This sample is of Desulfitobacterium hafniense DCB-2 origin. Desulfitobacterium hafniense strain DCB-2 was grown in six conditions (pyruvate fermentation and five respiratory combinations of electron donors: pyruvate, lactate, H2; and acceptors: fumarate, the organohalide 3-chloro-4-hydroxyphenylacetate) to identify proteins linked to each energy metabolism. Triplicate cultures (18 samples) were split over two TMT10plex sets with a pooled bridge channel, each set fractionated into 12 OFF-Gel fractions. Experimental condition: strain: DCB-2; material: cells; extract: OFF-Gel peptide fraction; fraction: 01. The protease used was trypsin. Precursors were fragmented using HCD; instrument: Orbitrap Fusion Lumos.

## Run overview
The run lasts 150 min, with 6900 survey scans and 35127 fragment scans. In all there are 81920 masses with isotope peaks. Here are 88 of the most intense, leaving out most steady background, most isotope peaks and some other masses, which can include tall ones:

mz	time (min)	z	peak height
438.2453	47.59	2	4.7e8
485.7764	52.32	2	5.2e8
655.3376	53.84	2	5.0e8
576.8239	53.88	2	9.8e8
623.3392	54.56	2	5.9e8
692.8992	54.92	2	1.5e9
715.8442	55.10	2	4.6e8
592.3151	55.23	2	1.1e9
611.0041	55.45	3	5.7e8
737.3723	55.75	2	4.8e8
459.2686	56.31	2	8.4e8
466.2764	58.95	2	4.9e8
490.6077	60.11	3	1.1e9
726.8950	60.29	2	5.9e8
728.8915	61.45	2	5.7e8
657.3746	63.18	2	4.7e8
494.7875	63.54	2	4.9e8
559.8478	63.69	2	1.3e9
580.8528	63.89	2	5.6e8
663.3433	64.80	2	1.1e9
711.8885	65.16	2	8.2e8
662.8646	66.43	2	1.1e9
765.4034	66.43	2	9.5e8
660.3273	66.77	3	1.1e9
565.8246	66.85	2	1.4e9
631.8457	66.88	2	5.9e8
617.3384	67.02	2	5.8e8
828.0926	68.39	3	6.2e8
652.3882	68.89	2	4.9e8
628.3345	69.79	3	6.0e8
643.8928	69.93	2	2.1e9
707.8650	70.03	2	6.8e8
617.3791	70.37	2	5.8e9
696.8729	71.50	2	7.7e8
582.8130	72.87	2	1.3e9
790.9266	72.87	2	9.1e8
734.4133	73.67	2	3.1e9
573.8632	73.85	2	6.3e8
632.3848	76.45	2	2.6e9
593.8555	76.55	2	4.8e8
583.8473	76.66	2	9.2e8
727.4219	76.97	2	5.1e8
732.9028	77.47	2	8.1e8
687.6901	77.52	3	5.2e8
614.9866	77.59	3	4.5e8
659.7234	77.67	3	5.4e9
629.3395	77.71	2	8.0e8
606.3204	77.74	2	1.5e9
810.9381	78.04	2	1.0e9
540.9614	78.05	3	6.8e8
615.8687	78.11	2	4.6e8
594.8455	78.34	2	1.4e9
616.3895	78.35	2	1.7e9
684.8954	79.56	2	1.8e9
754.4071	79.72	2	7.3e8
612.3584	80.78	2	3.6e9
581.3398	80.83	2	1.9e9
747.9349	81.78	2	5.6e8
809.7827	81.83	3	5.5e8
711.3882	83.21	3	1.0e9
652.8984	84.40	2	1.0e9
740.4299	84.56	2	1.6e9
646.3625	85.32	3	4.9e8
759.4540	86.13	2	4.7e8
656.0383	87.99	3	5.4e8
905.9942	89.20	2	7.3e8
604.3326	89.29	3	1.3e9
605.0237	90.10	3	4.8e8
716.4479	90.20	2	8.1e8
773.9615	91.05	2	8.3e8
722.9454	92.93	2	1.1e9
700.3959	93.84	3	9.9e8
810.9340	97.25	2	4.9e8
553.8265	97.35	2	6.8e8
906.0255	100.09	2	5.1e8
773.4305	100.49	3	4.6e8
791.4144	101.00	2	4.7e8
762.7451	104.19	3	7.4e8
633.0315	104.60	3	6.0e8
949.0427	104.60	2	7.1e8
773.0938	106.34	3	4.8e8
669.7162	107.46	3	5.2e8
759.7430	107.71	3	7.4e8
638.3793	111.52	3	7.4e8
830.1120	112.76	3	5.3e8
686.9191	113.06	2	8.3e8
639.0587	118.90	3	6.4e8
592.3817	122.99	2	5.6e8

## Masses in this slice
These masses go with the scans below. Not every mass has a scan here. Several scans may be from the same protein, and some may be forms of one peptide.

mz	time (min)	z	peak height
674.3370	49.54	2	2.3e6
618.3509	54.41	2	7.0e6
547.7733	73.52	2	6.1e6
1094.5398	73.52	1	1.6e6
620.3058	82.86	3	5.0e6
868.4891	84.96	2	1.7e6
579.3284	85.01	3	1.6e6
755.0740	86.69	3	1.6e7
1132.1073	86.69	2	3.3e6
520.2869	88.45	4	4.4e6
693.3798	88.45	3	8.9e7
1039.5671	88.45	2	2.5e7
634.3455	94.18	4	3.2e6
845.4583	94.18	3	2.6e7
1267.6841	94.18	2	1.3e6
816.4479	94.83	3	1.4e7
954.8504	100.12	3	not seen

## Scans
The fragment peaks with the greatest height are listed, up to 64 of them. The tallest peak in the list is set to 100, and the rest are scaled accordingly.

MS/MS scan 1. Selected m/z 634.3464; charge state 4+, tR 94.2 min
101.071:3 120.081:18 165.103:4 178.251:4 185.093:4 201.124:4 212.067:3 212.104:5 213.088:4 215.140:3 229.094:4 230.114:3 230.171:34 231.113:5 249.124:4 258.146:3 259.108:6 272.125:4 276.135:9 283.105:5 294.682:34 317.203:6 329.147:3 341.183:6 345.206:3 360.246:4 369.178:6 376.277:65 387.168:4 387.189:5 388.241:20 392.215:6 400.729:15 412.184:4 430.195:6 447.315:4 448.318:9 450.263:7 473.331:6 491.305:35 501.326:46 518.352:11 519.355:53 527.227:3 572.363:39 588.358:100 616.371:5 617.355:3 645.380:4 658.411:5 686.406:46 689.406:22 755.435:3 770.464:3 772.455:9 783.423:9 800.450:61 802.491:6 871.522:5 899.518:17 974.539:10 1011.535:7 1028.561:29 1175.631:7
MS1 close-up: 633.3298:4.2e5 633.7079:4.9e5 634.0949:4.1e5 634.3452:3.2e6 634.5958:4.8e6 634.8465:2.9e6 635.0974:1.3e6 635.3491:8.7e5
Fragment annotation: 588.358: y3; 376.277: y1; 800.450: b6; 686.406: b5; 501.326: b3; 572.363: b4; 491.305: y2; 230.171: intact tag; 294.682: y3 2+; 1028.561: b8; 689.406: y4; 388.241: b2; 120.081: imm(F); 899.518: b7; 974.539: y7; 276.135: int FQ; 783.423: b6-NH3; 772.455: a6; 1011.535: b8-NH3; 1175.631: b9; 473.331: a3; 317.203: b1; 802.491: y5; 387.189: int GDIT; 871.522: a7; 658.411: a5; 212.104: int QT-H2O; 213.088: int PD; 272.125: int VGD; 229.094: int NN; 185.093: int PD-CO; 360.246: a2; 230.114: int QT; 329.147: int GVGD; 345.206: y4 2+; 101.071: imm(Q); 258.146: int TGV; 215.140: int IT
Possible sequences:
1. [TMT6plex]-SALANNVEFQTGVGDITPDK[TMT6plex] (confidence 0.99)
Protein: Putative cell wall binding repeat 2-containing protein (Dhaf_4483, B8FWI6)

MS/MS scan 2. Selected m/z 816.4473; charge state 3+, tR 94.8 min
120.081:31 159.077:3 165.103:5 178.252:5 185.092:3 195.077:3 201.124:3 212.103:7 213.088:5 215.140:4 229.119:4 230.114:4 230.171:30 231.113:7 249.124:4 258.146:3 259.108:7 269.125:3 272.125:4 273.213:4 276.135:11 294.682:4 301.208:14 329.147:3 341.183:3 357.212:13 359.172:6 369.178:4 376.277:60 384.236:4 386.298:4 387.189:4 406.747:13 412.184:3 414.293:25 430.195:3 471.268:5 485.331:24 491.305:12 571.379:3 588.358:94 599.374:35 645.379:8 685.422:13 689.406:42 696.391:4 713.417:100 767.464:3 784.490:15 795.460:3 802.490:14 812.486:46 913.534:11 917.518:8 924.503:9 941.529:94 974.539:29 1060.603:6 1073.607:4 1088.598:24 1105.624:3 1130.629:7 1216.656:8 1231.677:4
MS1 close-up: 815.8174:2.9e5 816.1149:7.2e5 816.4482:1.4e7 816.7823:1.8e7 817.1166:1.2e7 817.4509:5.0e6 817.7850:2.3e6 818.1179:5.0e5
Relative to scan 1, the neutral mass is about 87.04 Da lighter. Shared peaks include scan 1's y1, y2, y3, y3 2+, y4, y5 and y7. Shifted by that mass: that scan's b2 to 301.208 (b1 here), b3 to 414.293 (b2 here), b4 to 485.331 (b3 here), b5 to 599.374 (b4 here), b6 to 713.417 (b5 here).
Fragment annotation: 713.417: b5; 941.529: b7; 588.358: y3; 376.277: y1; 812.486: b6; 689.406: y4; 599.374: b4; 120.081: imm(F); 230.171: intact tag; 974.539: y7; 414.293: b2; 1088.598: b8; 485.331: b3; 784.490: a6; 301.208: b1; 802.490: y5; 685.422: a5; 491.305: y2; 913.534: a7; 276.135: int FQ; 924.503: b7-NH3; 917.518: y6; 1216.656: b9; 1130.629: y9; 212.103: int QT-H2O; 1060.603: a8; 213.088: int PD; 272.125: int VGD; 294.682: y3 2+; 696.391: b5-NH3; 273.213: a1; 230.114: int QT; 387.189: int GDIT; 1231.677: y10; 229.119: int VE; 386.298: a2; 215.140: int IT; 1073.607: y8; 258.146: int TGV; 329.147: int GVGD; 201.124: int VE-CO; 159.077: int TG; 795.460: b6-NH3; 571.379: a4; 185.092: int PD-CO
Possible sequences:
1. [TMT6plex]-ALANNVEFQTGVGDITPDK[TMT6plex] (confidence 0.99)
Protein: Putative cell wall binding repeat 2-containing protein (Dhaf_4483, B8FWI6)

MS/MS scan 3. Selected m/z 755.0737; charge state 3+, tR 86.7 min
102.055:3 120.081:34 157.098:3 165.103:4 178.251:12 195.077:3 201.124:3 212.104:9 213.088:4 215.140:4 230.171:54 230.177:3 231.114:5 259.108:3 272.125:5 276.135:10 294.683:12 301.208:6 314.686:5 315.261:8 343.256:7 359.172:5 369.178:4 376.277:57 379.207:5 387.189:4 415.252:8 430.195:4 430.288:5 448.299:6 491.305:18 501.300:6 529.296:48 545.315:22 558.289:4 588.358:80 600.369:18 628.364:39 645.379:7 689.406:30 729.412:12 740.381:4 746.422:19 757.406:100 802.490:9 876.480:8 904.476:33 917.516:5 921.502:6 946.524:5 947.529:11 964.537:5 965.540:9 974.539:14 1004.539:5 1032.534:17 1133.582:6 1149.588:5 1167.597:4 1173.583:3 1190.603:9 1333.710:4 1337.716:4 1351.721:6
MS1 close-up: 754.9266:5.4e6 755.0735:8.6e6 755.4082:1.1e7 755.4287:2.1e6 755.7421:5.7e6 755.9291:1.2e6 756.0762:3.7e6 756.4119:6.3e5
Against scan 2, the neutral mass is about 184.12 Da lighter. The peaks in common include scan 2's y1, y2, y3, y3 2+, y4, y5, y6 and y7. Moved by the same mass: scan 2's b4 to 415.252 (b2 here), b5 to 529.296 (b3 here), b6 to 628.364 (b4 here), b7 to 757.406 (b5 here), b8 to 904.476 (b6 here).
Fragment annotation: 757.406: b5; 588.358: y3; 376.277: y1; 230.171: intact tag; 529.296: b3; 628.364: b4; 120.081: imm(F); 904.476: b6; 689.406: y4; 491.305: y2; 600.369: a4; 1032.534: b7; 974.539: y7; 294.683: y3 2+; 729.412: a5; 276.135: int FQ; 1190.603: b9; 802.490: y5; 876.480: a6; 415.252: b2; 301.208: b1; 1133.582: b8; 501.300: a3; 1004.539: a7; 917.516: y6; 272.125: int VGD; 387.189: int GDIT; 215.140: int IT; 213.088: int PD; 740.381: b5-NH3; 1173.583: b9-NH3; 102.055: imm(E); 157.098: int GV
Possible sequences:
1. [TMT6plex]-ANNVEFQTGVGDITPDK[TMT6plex] (confidence 0.99)
Protein: Putative cell wall binding repeat 2-containing protein (Dhaf_4483, B8FWI6)

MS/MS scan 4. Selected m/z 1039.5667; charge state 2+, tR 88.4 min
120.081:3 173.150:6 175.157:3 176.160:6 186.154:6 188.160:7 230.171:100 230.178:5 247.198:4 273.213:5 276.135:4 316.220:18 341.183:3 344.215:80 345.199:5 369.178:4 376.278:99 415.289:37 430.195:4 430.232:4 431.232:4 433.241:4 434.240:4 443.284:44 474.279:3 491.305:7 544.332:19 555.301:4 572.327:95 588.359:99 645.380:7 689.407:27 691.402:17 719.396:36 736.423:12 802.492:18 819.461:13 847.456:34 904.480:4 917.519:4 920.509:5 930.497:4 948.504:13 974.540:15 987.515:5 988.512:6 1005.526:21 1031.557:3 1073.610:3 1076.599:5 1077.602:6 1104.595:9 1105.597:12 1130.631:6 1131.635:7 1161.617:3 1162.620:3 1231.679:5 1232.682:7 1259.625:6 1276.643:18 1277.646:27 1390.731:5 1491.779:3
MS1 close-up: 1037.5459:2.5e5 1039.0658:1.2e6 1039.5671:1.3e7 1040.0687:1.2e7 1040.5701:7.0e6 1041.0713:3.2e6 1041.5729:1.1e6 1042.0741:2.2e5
Relative to scan 3, the neutral mass is about 185.08 Da lighter. Recurring here: scan 3's y1, y2, y3, y4, y5, y6 and y7. Shifted by that mass: scan 3's b3 to 344.215 (b1 here), b4 to 443.284 (b2 here), b5 to 572.327 (b3 here), b6 to 719.396 (b4 here), b7 to 847.456 (b5 here).
Fragment annotation: 230.171: intact tag; 376.278: y1; 588.359: y3; 572.327: b3; 344.215: b1; 443.284: b2; 415.289: a2; 719.396: b4; 847.456: b5; 689.407: y4; 1277.646: b10 isotope; 1005.526: b7; 544.332: a3; 1276.643: b10; 316.220: a1; 802.492: y5; 691.402: a4; 974.540: y7; 948.504: b6; 819.461: a5; 1105.597: b8 isotope; 1104.595: b8; 1131.635: y9 isotope; 491.305: y2; 1232.682: y10 isotope; 1077.602: a8 isotope; 1130.631: y9; 1259.625: b10-NH3; 1231.679: y10; 1076.599: a8; 920.509: a6; 987.515: b7-H2O; 276.135: int FQ; 555.301: b3-NH3; 917.519: y6; 930.497: b6-H2O; 1162.620: b9 isotope; 1073.610: y8; 1161.617: b9; 120.081: imm(F); 474.279: y2-NH3
Possible sequences:
1. [TMT6plex]-NVEFQTGVGDITPDK[TMT6plex] (confidence 0.99)
Protein: Putative cell wall binding repeat 2-containing protein (Dhaf_4483, B8FWI6)

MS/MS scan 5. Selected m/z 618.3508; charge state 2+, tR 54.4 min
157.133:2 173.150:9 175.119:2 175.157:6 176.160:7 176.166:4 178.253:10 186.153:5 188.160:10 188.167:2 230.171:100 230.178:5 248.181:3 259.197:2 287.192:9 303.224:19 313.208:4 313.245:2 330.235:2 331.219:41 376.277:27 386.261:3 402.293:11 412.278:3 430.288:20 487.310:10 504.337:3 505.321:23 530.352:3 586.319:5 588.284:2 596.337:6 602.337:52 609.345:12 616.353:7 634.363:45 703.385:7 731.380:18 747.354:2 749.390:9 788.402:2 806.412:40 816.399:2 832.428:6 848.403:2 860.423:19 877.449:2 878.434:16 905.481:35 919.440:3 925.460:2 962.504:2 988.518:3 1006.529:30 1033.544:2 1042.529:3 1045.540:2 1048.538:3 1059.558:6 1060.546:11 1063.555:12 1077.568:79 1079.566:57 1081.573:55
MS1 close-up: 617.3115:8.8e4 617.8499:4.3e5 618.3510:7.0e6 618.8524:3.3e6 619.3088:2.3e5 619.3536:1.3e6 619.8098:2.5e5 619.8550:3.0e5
Fragment annotation: 230.171: intact tag; 602.337: b4; 634.363: y3; 331.219: b1; 806.412: y5; 905.481: y6; 376.277: y1; 505.321: y2; 430.288: b2; 303.224: a1; 860.423: b6; 731.380: b5; 609.345: prec-H2O 2+; 402.293: a2; 487.310: b3; 749.390: y4; 616.353: y3-H2O; 703.385: a5; 832.428: a6; 412.278: b2-H2O; 788.402: y5-H2O
Possible sequences:
1. [TMT6plex]-TVGDEQ[Deamidated]K[TMT6plex] (confidence 0.99)
Protein: Putative cell wall binding repeat 2-containing protein (Dhaf_4483, B8FWI6)

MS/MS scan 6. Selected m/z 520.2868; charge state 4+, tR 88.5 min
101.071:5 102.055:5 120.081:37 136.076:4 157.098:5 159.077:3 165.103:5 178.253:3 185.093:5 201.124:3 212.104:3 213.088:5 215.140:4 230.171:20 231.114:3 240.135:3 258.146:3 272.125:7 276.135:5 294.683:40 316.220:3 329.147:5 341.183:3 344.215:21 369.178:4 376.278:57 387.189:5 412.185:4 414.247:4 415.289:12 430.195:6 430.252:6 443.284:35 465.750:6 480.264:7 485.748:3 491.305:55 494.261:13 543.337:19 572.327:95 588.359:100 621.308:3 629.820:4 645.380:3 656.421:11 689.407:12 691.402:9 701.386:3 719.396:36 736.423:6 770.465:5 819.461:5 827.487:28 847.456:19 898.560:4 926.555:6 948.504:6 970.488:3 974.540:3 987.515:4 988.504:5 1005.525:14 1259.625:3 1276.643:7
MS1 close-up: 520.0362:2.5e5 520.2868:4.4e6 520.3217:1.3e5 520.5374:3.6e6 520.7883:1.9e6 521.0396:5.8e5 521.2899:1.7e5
Same neutral mass as scan 4, at another charge and at about the same time. Shared peaks include scan 4's b6, b7, b10, y1, y2, y3, y4 and y7.
Fragment annotation: 588.359: y3; 572.327: b3; 376.278: y1; 491.305: y2; 294.683: y3 2+; 120.081: imm(F); 719.396: b4; 443.284: b2; 344.215: b1; 230.171: intact tag; 847.456: b5; 1005.525: b7; 689.407: y4; 415.289: a2; 691.402: a4; 1276.643: b10; 272.125: int VGD; 948.504: b6; 276.135: int FQ; 387.189: int GDIT; 213.088: int PD; 988.504: b7-NH3; 329.147: int GVGD; 185.093: int PD-CO; 157.098: int GV; 102.055: imm(E); 101.071: imm(Q); 819.461: a5; 215.140: int IT; 987.515: b7-H2O; 159.077: int TG; 1259.625: b10-NH3; 701.386: b4-H2O; 258.146: int TGV; 316.220: a1; 240.135: int TGV-H2O; 974.540: y7
Possible sequences:
1. [TMT6plex]-NVEFQTGVGDITPDK[TMT6plex] (confidence 0.99)
Protein: Putative cell wall binding repeat 2-containing protein (Dhaf_4483, B8FWI6)

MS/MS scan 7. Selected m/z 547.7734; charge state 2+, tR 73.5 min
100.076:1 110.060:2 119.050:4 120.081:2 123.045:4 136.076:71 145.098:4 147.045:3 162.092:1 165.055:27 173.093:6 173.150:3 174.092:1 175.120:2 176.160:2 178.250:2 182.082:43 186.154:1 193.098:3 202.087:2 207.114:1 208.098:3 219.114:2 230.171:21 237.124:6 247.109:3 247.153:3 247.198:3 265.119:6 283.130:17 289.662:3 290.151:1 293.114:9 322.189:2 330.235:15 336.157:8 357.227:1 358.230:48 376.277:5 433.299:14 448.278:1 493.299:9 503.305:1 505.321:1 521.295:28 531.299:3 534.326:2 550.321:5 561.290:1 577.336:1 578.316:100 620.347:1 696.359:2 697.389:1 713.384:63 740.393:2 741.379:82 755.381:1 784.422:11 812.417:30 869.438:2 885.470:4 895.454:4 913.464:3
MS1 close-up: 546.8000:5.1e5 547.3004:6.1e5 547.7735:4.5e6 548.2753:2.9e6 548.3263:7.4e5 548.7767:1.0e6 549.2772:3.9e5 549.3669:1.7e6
Fragment annotation: 578.316: b3; 741.379: b4; 136.076: imm(Y); 713.384: a4; 358.230: b1; 182.082: y1; 812.417: b5; 521.295: b2; 230.171: intact tag; 283.130: y2; 330.235: a1; 784.422: a5; 493.299: a2; 336.157: y3-H2O; 173.093: int AT; 265.119: y2-H2O; 550.321: a3; 885.470: a6; 145.098: int AT-CO; 895.454: b6-H2O; 913.464: b6; 561.290: b3-NH3
Possible sequences:
1. [TMT6plex]-QYGYATY (confidence 0.99)
Protein: Putative cell wall binding repeat 2-containing protein (Dhaf_4483, B8FWI6)

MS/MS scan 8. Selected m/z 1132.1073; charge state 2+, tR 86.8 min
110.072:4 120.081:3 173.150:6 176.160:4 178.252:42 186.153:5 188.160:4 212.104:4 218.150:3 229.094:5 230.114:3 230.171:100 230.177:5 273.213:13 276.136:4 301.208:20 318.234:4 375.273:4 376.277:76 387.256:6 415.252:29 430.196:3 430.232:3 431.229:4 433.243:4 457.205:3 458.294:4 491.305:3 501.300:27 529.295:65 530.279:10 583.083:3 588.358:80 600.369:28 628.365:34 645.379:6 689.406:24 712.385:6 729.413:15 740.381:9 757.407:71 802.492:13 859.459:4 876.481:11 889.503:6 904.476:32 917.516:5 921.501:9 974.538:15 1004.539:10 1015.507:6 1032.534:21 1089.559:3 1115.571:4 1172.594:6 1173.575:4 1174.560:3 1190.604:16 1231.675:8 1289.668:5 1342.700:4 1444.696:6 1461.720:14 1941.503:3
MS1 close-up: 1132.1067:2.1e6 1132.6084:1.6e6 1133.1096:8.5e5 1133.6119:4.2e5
Same neutral mass as scan 3, at another charge and at about the same time. The peaks in common include scan 3's b9, y1, y2, y3, y4, y5, y6 and y7.
Fragment annotation: 230.171: intact tag; 588.358: y3; 376.277: y1; 757.407: b5; 529.295: b3; 628.365: b4; 904.476: b6; 415.252: b2; 600.369: a4; 501.300: a3; 689.406: y4; 1032.534: b7; 301.208: b1; 1190.604: b9; 729.413: a5; 974.538: y7; 1461.720: b12; 802.492: y5; 273.213: a1; 876.481: a6; 1004.539: a7; 740.381: b5-NH3; 1231.675: y10; 387.256: a2; 1172.594: b9-H2O; 1015.507: b7-NH3; 1444.696: b12-NH3; 1289.668: b10; 917.516: y6; 229.094: int NN; 1173.575: b9-NH3; 276.136: int FQ; 1115.571: b8-H2O; 212.104: int QT-H2O; 1342.700: y11-NH3; 230.114: int QT; 120.081: imm(F); 491.305: y2; 457.205: int NNVE
Possible sequences:
1. [TMT6plex]-ANNVEFQTGVGDITPDK[TMT6plex] (confidence 0.99)
Protein: Putative cell wall binding repeat 2-containing protein (Dhaf_4483, B8FWI6)

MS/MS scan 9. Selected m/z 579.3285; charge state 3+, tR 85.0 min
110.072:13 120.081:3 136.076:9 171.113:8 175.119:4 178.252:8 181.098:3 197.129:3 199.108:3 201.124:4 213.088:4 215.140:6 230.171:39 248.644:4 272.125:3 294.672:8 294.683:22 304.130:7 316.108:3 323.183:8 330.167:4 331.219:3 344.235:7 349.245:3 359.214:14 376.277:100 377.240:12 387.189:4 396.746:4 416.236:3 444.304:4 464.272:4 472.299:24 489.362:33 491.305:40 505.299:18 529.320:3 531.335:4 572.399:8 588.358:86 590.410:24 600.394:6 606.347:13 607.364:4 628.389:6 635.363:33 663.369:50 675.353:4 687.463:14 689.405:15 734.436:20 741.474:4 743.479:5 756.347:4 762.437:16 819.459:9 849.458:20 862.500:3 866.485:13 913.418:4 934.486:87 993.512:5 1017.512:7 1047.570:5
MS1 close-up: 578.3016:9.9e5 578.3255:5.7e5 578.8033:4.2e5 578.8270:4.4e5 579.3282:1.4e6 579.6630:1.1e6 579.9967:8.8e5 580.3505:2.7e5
Against scan 6, this peptide measures about 342.15 Da lighter. Shared peaks include scan 6's y1, y2, y3, y3 2+ and y4. Moved by the same mass: that scan's b4 to 377.240 (b1 here), b5 to 505.299 (b2 here), b6 to 606.347 (b3 here), b7 to 663.369 (b4 here), b10 to 934.486 (b7 here).
Fragment annotation: 376.277: y1; 934.486: b7; 588.358: y3; 663.369: b4; 491.305: y2; 230.171: intact tag; 294.683: y3 2+; 505.299: b2; 762.437: b5; 689.405: y4; 606.347: b3; 377.240: b1; 819.459: b6; 171.113: int TP-CO; 215.140: int IT; 1047.570: b8; 330.167: int DIT; 213.088: int PD; 387.189: int GDIT; 199.108: int TP; 349.245: a1; 120.081: imm(F); 181.098: int TP-H2O; 272.125: int VGD; 197.129: int IT-H2O
Possible sequences:
1. [TMT6plex]-FQTGVGDITPDK[TMT6plex] (confidence 0.99)
Protein: Putative cell wall binding repeat 2-containing protein (Dhaf_4483, B8FWI6)

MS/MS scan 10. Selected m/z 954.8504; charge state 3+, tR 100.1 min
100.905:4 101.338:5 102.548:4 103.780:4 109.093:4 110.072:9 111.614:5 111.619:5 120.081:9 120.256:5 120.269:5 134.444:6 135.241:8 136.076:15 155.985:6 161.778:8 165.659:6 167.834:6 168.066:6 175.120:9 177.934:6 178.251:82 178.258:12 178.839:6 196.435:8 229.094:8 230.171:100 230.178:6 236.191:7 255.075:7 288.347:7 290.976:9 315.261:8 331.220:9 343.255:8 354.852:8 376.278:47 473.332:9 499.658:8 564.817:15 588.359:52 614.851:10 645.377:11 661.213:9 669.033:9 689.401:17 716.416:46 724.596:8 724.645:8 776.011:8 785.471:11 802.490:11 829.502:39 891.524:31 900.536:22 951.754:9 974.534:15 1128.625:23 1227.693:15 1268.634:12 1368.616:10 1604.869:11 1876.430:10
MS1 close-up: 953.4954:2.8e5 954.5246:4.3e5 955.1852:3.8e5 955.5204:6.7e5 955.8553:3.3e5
Compared with scan 1, the neutral mass is about 328.17 Da heavier. The peaks in common include scan 1's y1, y3, y4, y5 and y7. Moved by the same mass: scan 1's b1 to 645.377 (b4 here), b2 to 716.416 (b5 here), b3 to 829.502 (b6 here), b4 to 900.536 (b7 here), b6 to 1128.625 (b9 here).
Fragment annotation: 230.171: intact tag; 588.359: y3; 376.278: y1; 716.416: b5; 829.502: b6; 1128.625: b9; 900.536: b7; 689.401: y4; 1227.693: b10; 974.534: y7; 802.490: y5; 645.377: b4; 785.471: y5-NH3; 120.081: imm(F); 343.255: b1; 315.261: a1
Possible sequences:
1. [TMT6plex]-ITNSALANNVEFQTGVGDITPDK[TMT6plex] (confidence 0.99)
Protein: Putative cell wall binding repeat 2-containing protein (Dhaf_4483, B8FWI6)

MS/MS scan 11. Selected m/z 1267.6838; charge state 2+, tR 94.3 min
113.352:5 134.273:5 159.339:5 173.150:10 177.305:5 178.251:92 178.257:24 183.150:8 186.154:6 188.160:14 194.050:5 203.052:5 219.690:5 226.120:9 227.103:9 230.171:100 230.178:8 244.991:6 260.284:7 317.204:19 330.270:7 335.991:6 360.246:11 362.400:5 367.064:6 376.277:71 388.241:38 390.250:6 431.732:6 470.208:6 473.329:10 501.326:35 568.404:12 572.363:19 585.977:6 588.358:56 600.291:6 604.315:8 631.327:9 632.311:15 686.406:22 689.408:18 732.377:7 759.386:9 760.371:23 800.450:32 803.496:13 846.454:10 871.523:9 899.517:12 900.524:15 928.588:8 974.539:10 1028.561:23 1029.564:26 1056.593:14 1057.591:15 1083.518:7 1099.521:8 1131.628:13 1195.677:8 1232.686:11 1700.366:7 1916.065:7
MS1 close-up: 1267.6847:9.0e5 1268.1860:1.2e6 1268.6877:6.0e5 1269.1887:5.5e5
The same neutral mass as scan 1, in a different charge state and at about the same time. Recurring here: scan 1's b5, b6, b7, b8, y1, y3, y4 and y7.
Fragment annotation: 230.171: intact tag; 376.277: y1; 588.358: y3; 388.241: b2; 501.326: b3; 800.450: b6; 1029.564: b8 isotope; 1028.561: b8; 686.406: b5; 317.204: b1; 572.363: b4; 689.408: y4; 899.517: b7; 360.246: a2; 974.539: y7; 473.329: a3; 871.523: a7
Possible sequences:
1. [TMT6plex]-SALANNVEFQTGVGDITPDK[TMT6plex] (confidence 0.99)
Protein: Putative cell wall binding repeat 2-containing protein (Dhaf_4483, B8FWI6)

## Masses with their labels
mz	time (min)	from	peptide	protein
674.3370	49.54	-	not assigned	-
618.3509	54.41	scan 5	[TMT6plex]-TVGDEQ[Deamidated]K[TMT6plex]	Putative cell wall binding repeat 2-containing protein (B8FWI6)
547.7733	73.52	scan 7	[TMT6plex]-QYGYATY	Putative cell wall binding repeat 2-containing protein (B8FWI6)
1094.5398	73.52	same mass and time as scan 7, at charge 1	[TMT6plex]-QYGYATY	Putative cell wall binding repeat 2-containing protein (B8FWI6)
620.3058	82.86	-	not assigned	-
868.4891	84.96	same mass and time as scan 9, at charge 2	[TMT6plex]-FQTGVGDITPDK[TMT6plex]	Putative cell wall binding repeat 2-containing protein (B8FWI6)
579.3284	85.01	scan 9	[TMT6plex]-FQTGVGDITPDK[TMT6plex]	Putative cell wall binding repeat 2-containing protein (B8FWI6)
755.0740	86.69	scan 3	[TMT6plex]-ANNVEFQTGVGDITPDK[TMT6plex]	Putative cell wall binding repeat 2-containing protein (B8FWI6)
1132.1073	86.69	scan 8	[TMT6plex]-ANNVEFQTGVGDITPDK[TMT6plex]	Putative cell wall binding repeat 2-containing protein (B8FWI6)
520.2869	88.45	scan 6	[TMT6plex]-NVEFQTGVGDITPDK[TMT6plex]	Putative cell wall binding repeat 2-containing protein (B8FWI6)
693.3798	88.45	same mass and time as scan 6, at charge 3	[TMT6plex]-NVEFQTGVGDITPDK[TMT6plex]	Putative cell wall binding repeat 2-containing protein (B8FWI6)
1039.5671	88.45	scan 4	[TMT6plex]-NVEFQTGVGDITPDK[TMT6plex]	Putative cell wall binding repeat 2-containing protein (B8FWI6)
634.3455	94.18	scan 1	[TMT6plex]-SALANNVEFQTGVGDITPDK[TMT6plex]	Putative cell wall binding repeat 2-containing protein (B8FWI6)
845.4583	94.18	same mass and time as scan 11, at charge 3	[TMT6plex]-SALANNVEFQTGVGDITPDK[TMT6plex]	Putative cell wall binding repeat 2-containing protein (B8FWI6)
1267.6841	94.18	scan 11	[TMT6plex]-SALANNVEFQTGVGDITPDK[TMT6plex]	Putative cell wall binding repeat 2-containing protein (B8FWI6)
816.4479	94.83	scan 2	[TMT6plex]-ALANNVEFQTGVGDITPDK[TMT6plex]	Putative cell wall binding repeat 2-containing protein (B8FWI6)
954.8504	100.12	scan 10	[TMT6plex]-ITNSALANNVEFQTGVGDITPDK[TMT6plex]	Putative cell wall binding repeat 2-containing protein (B8FWI6)

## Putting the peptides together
- Scans 1, 2, 3, 4, 5, 6, 7, 8, 9, 10 and 11: 8 peptides of Putative cell wall binding repeat 2-containing protein (Dhaf_4483, B8FWI6). These scans cover residues 413-426 and 436-458 of its 1135 residues.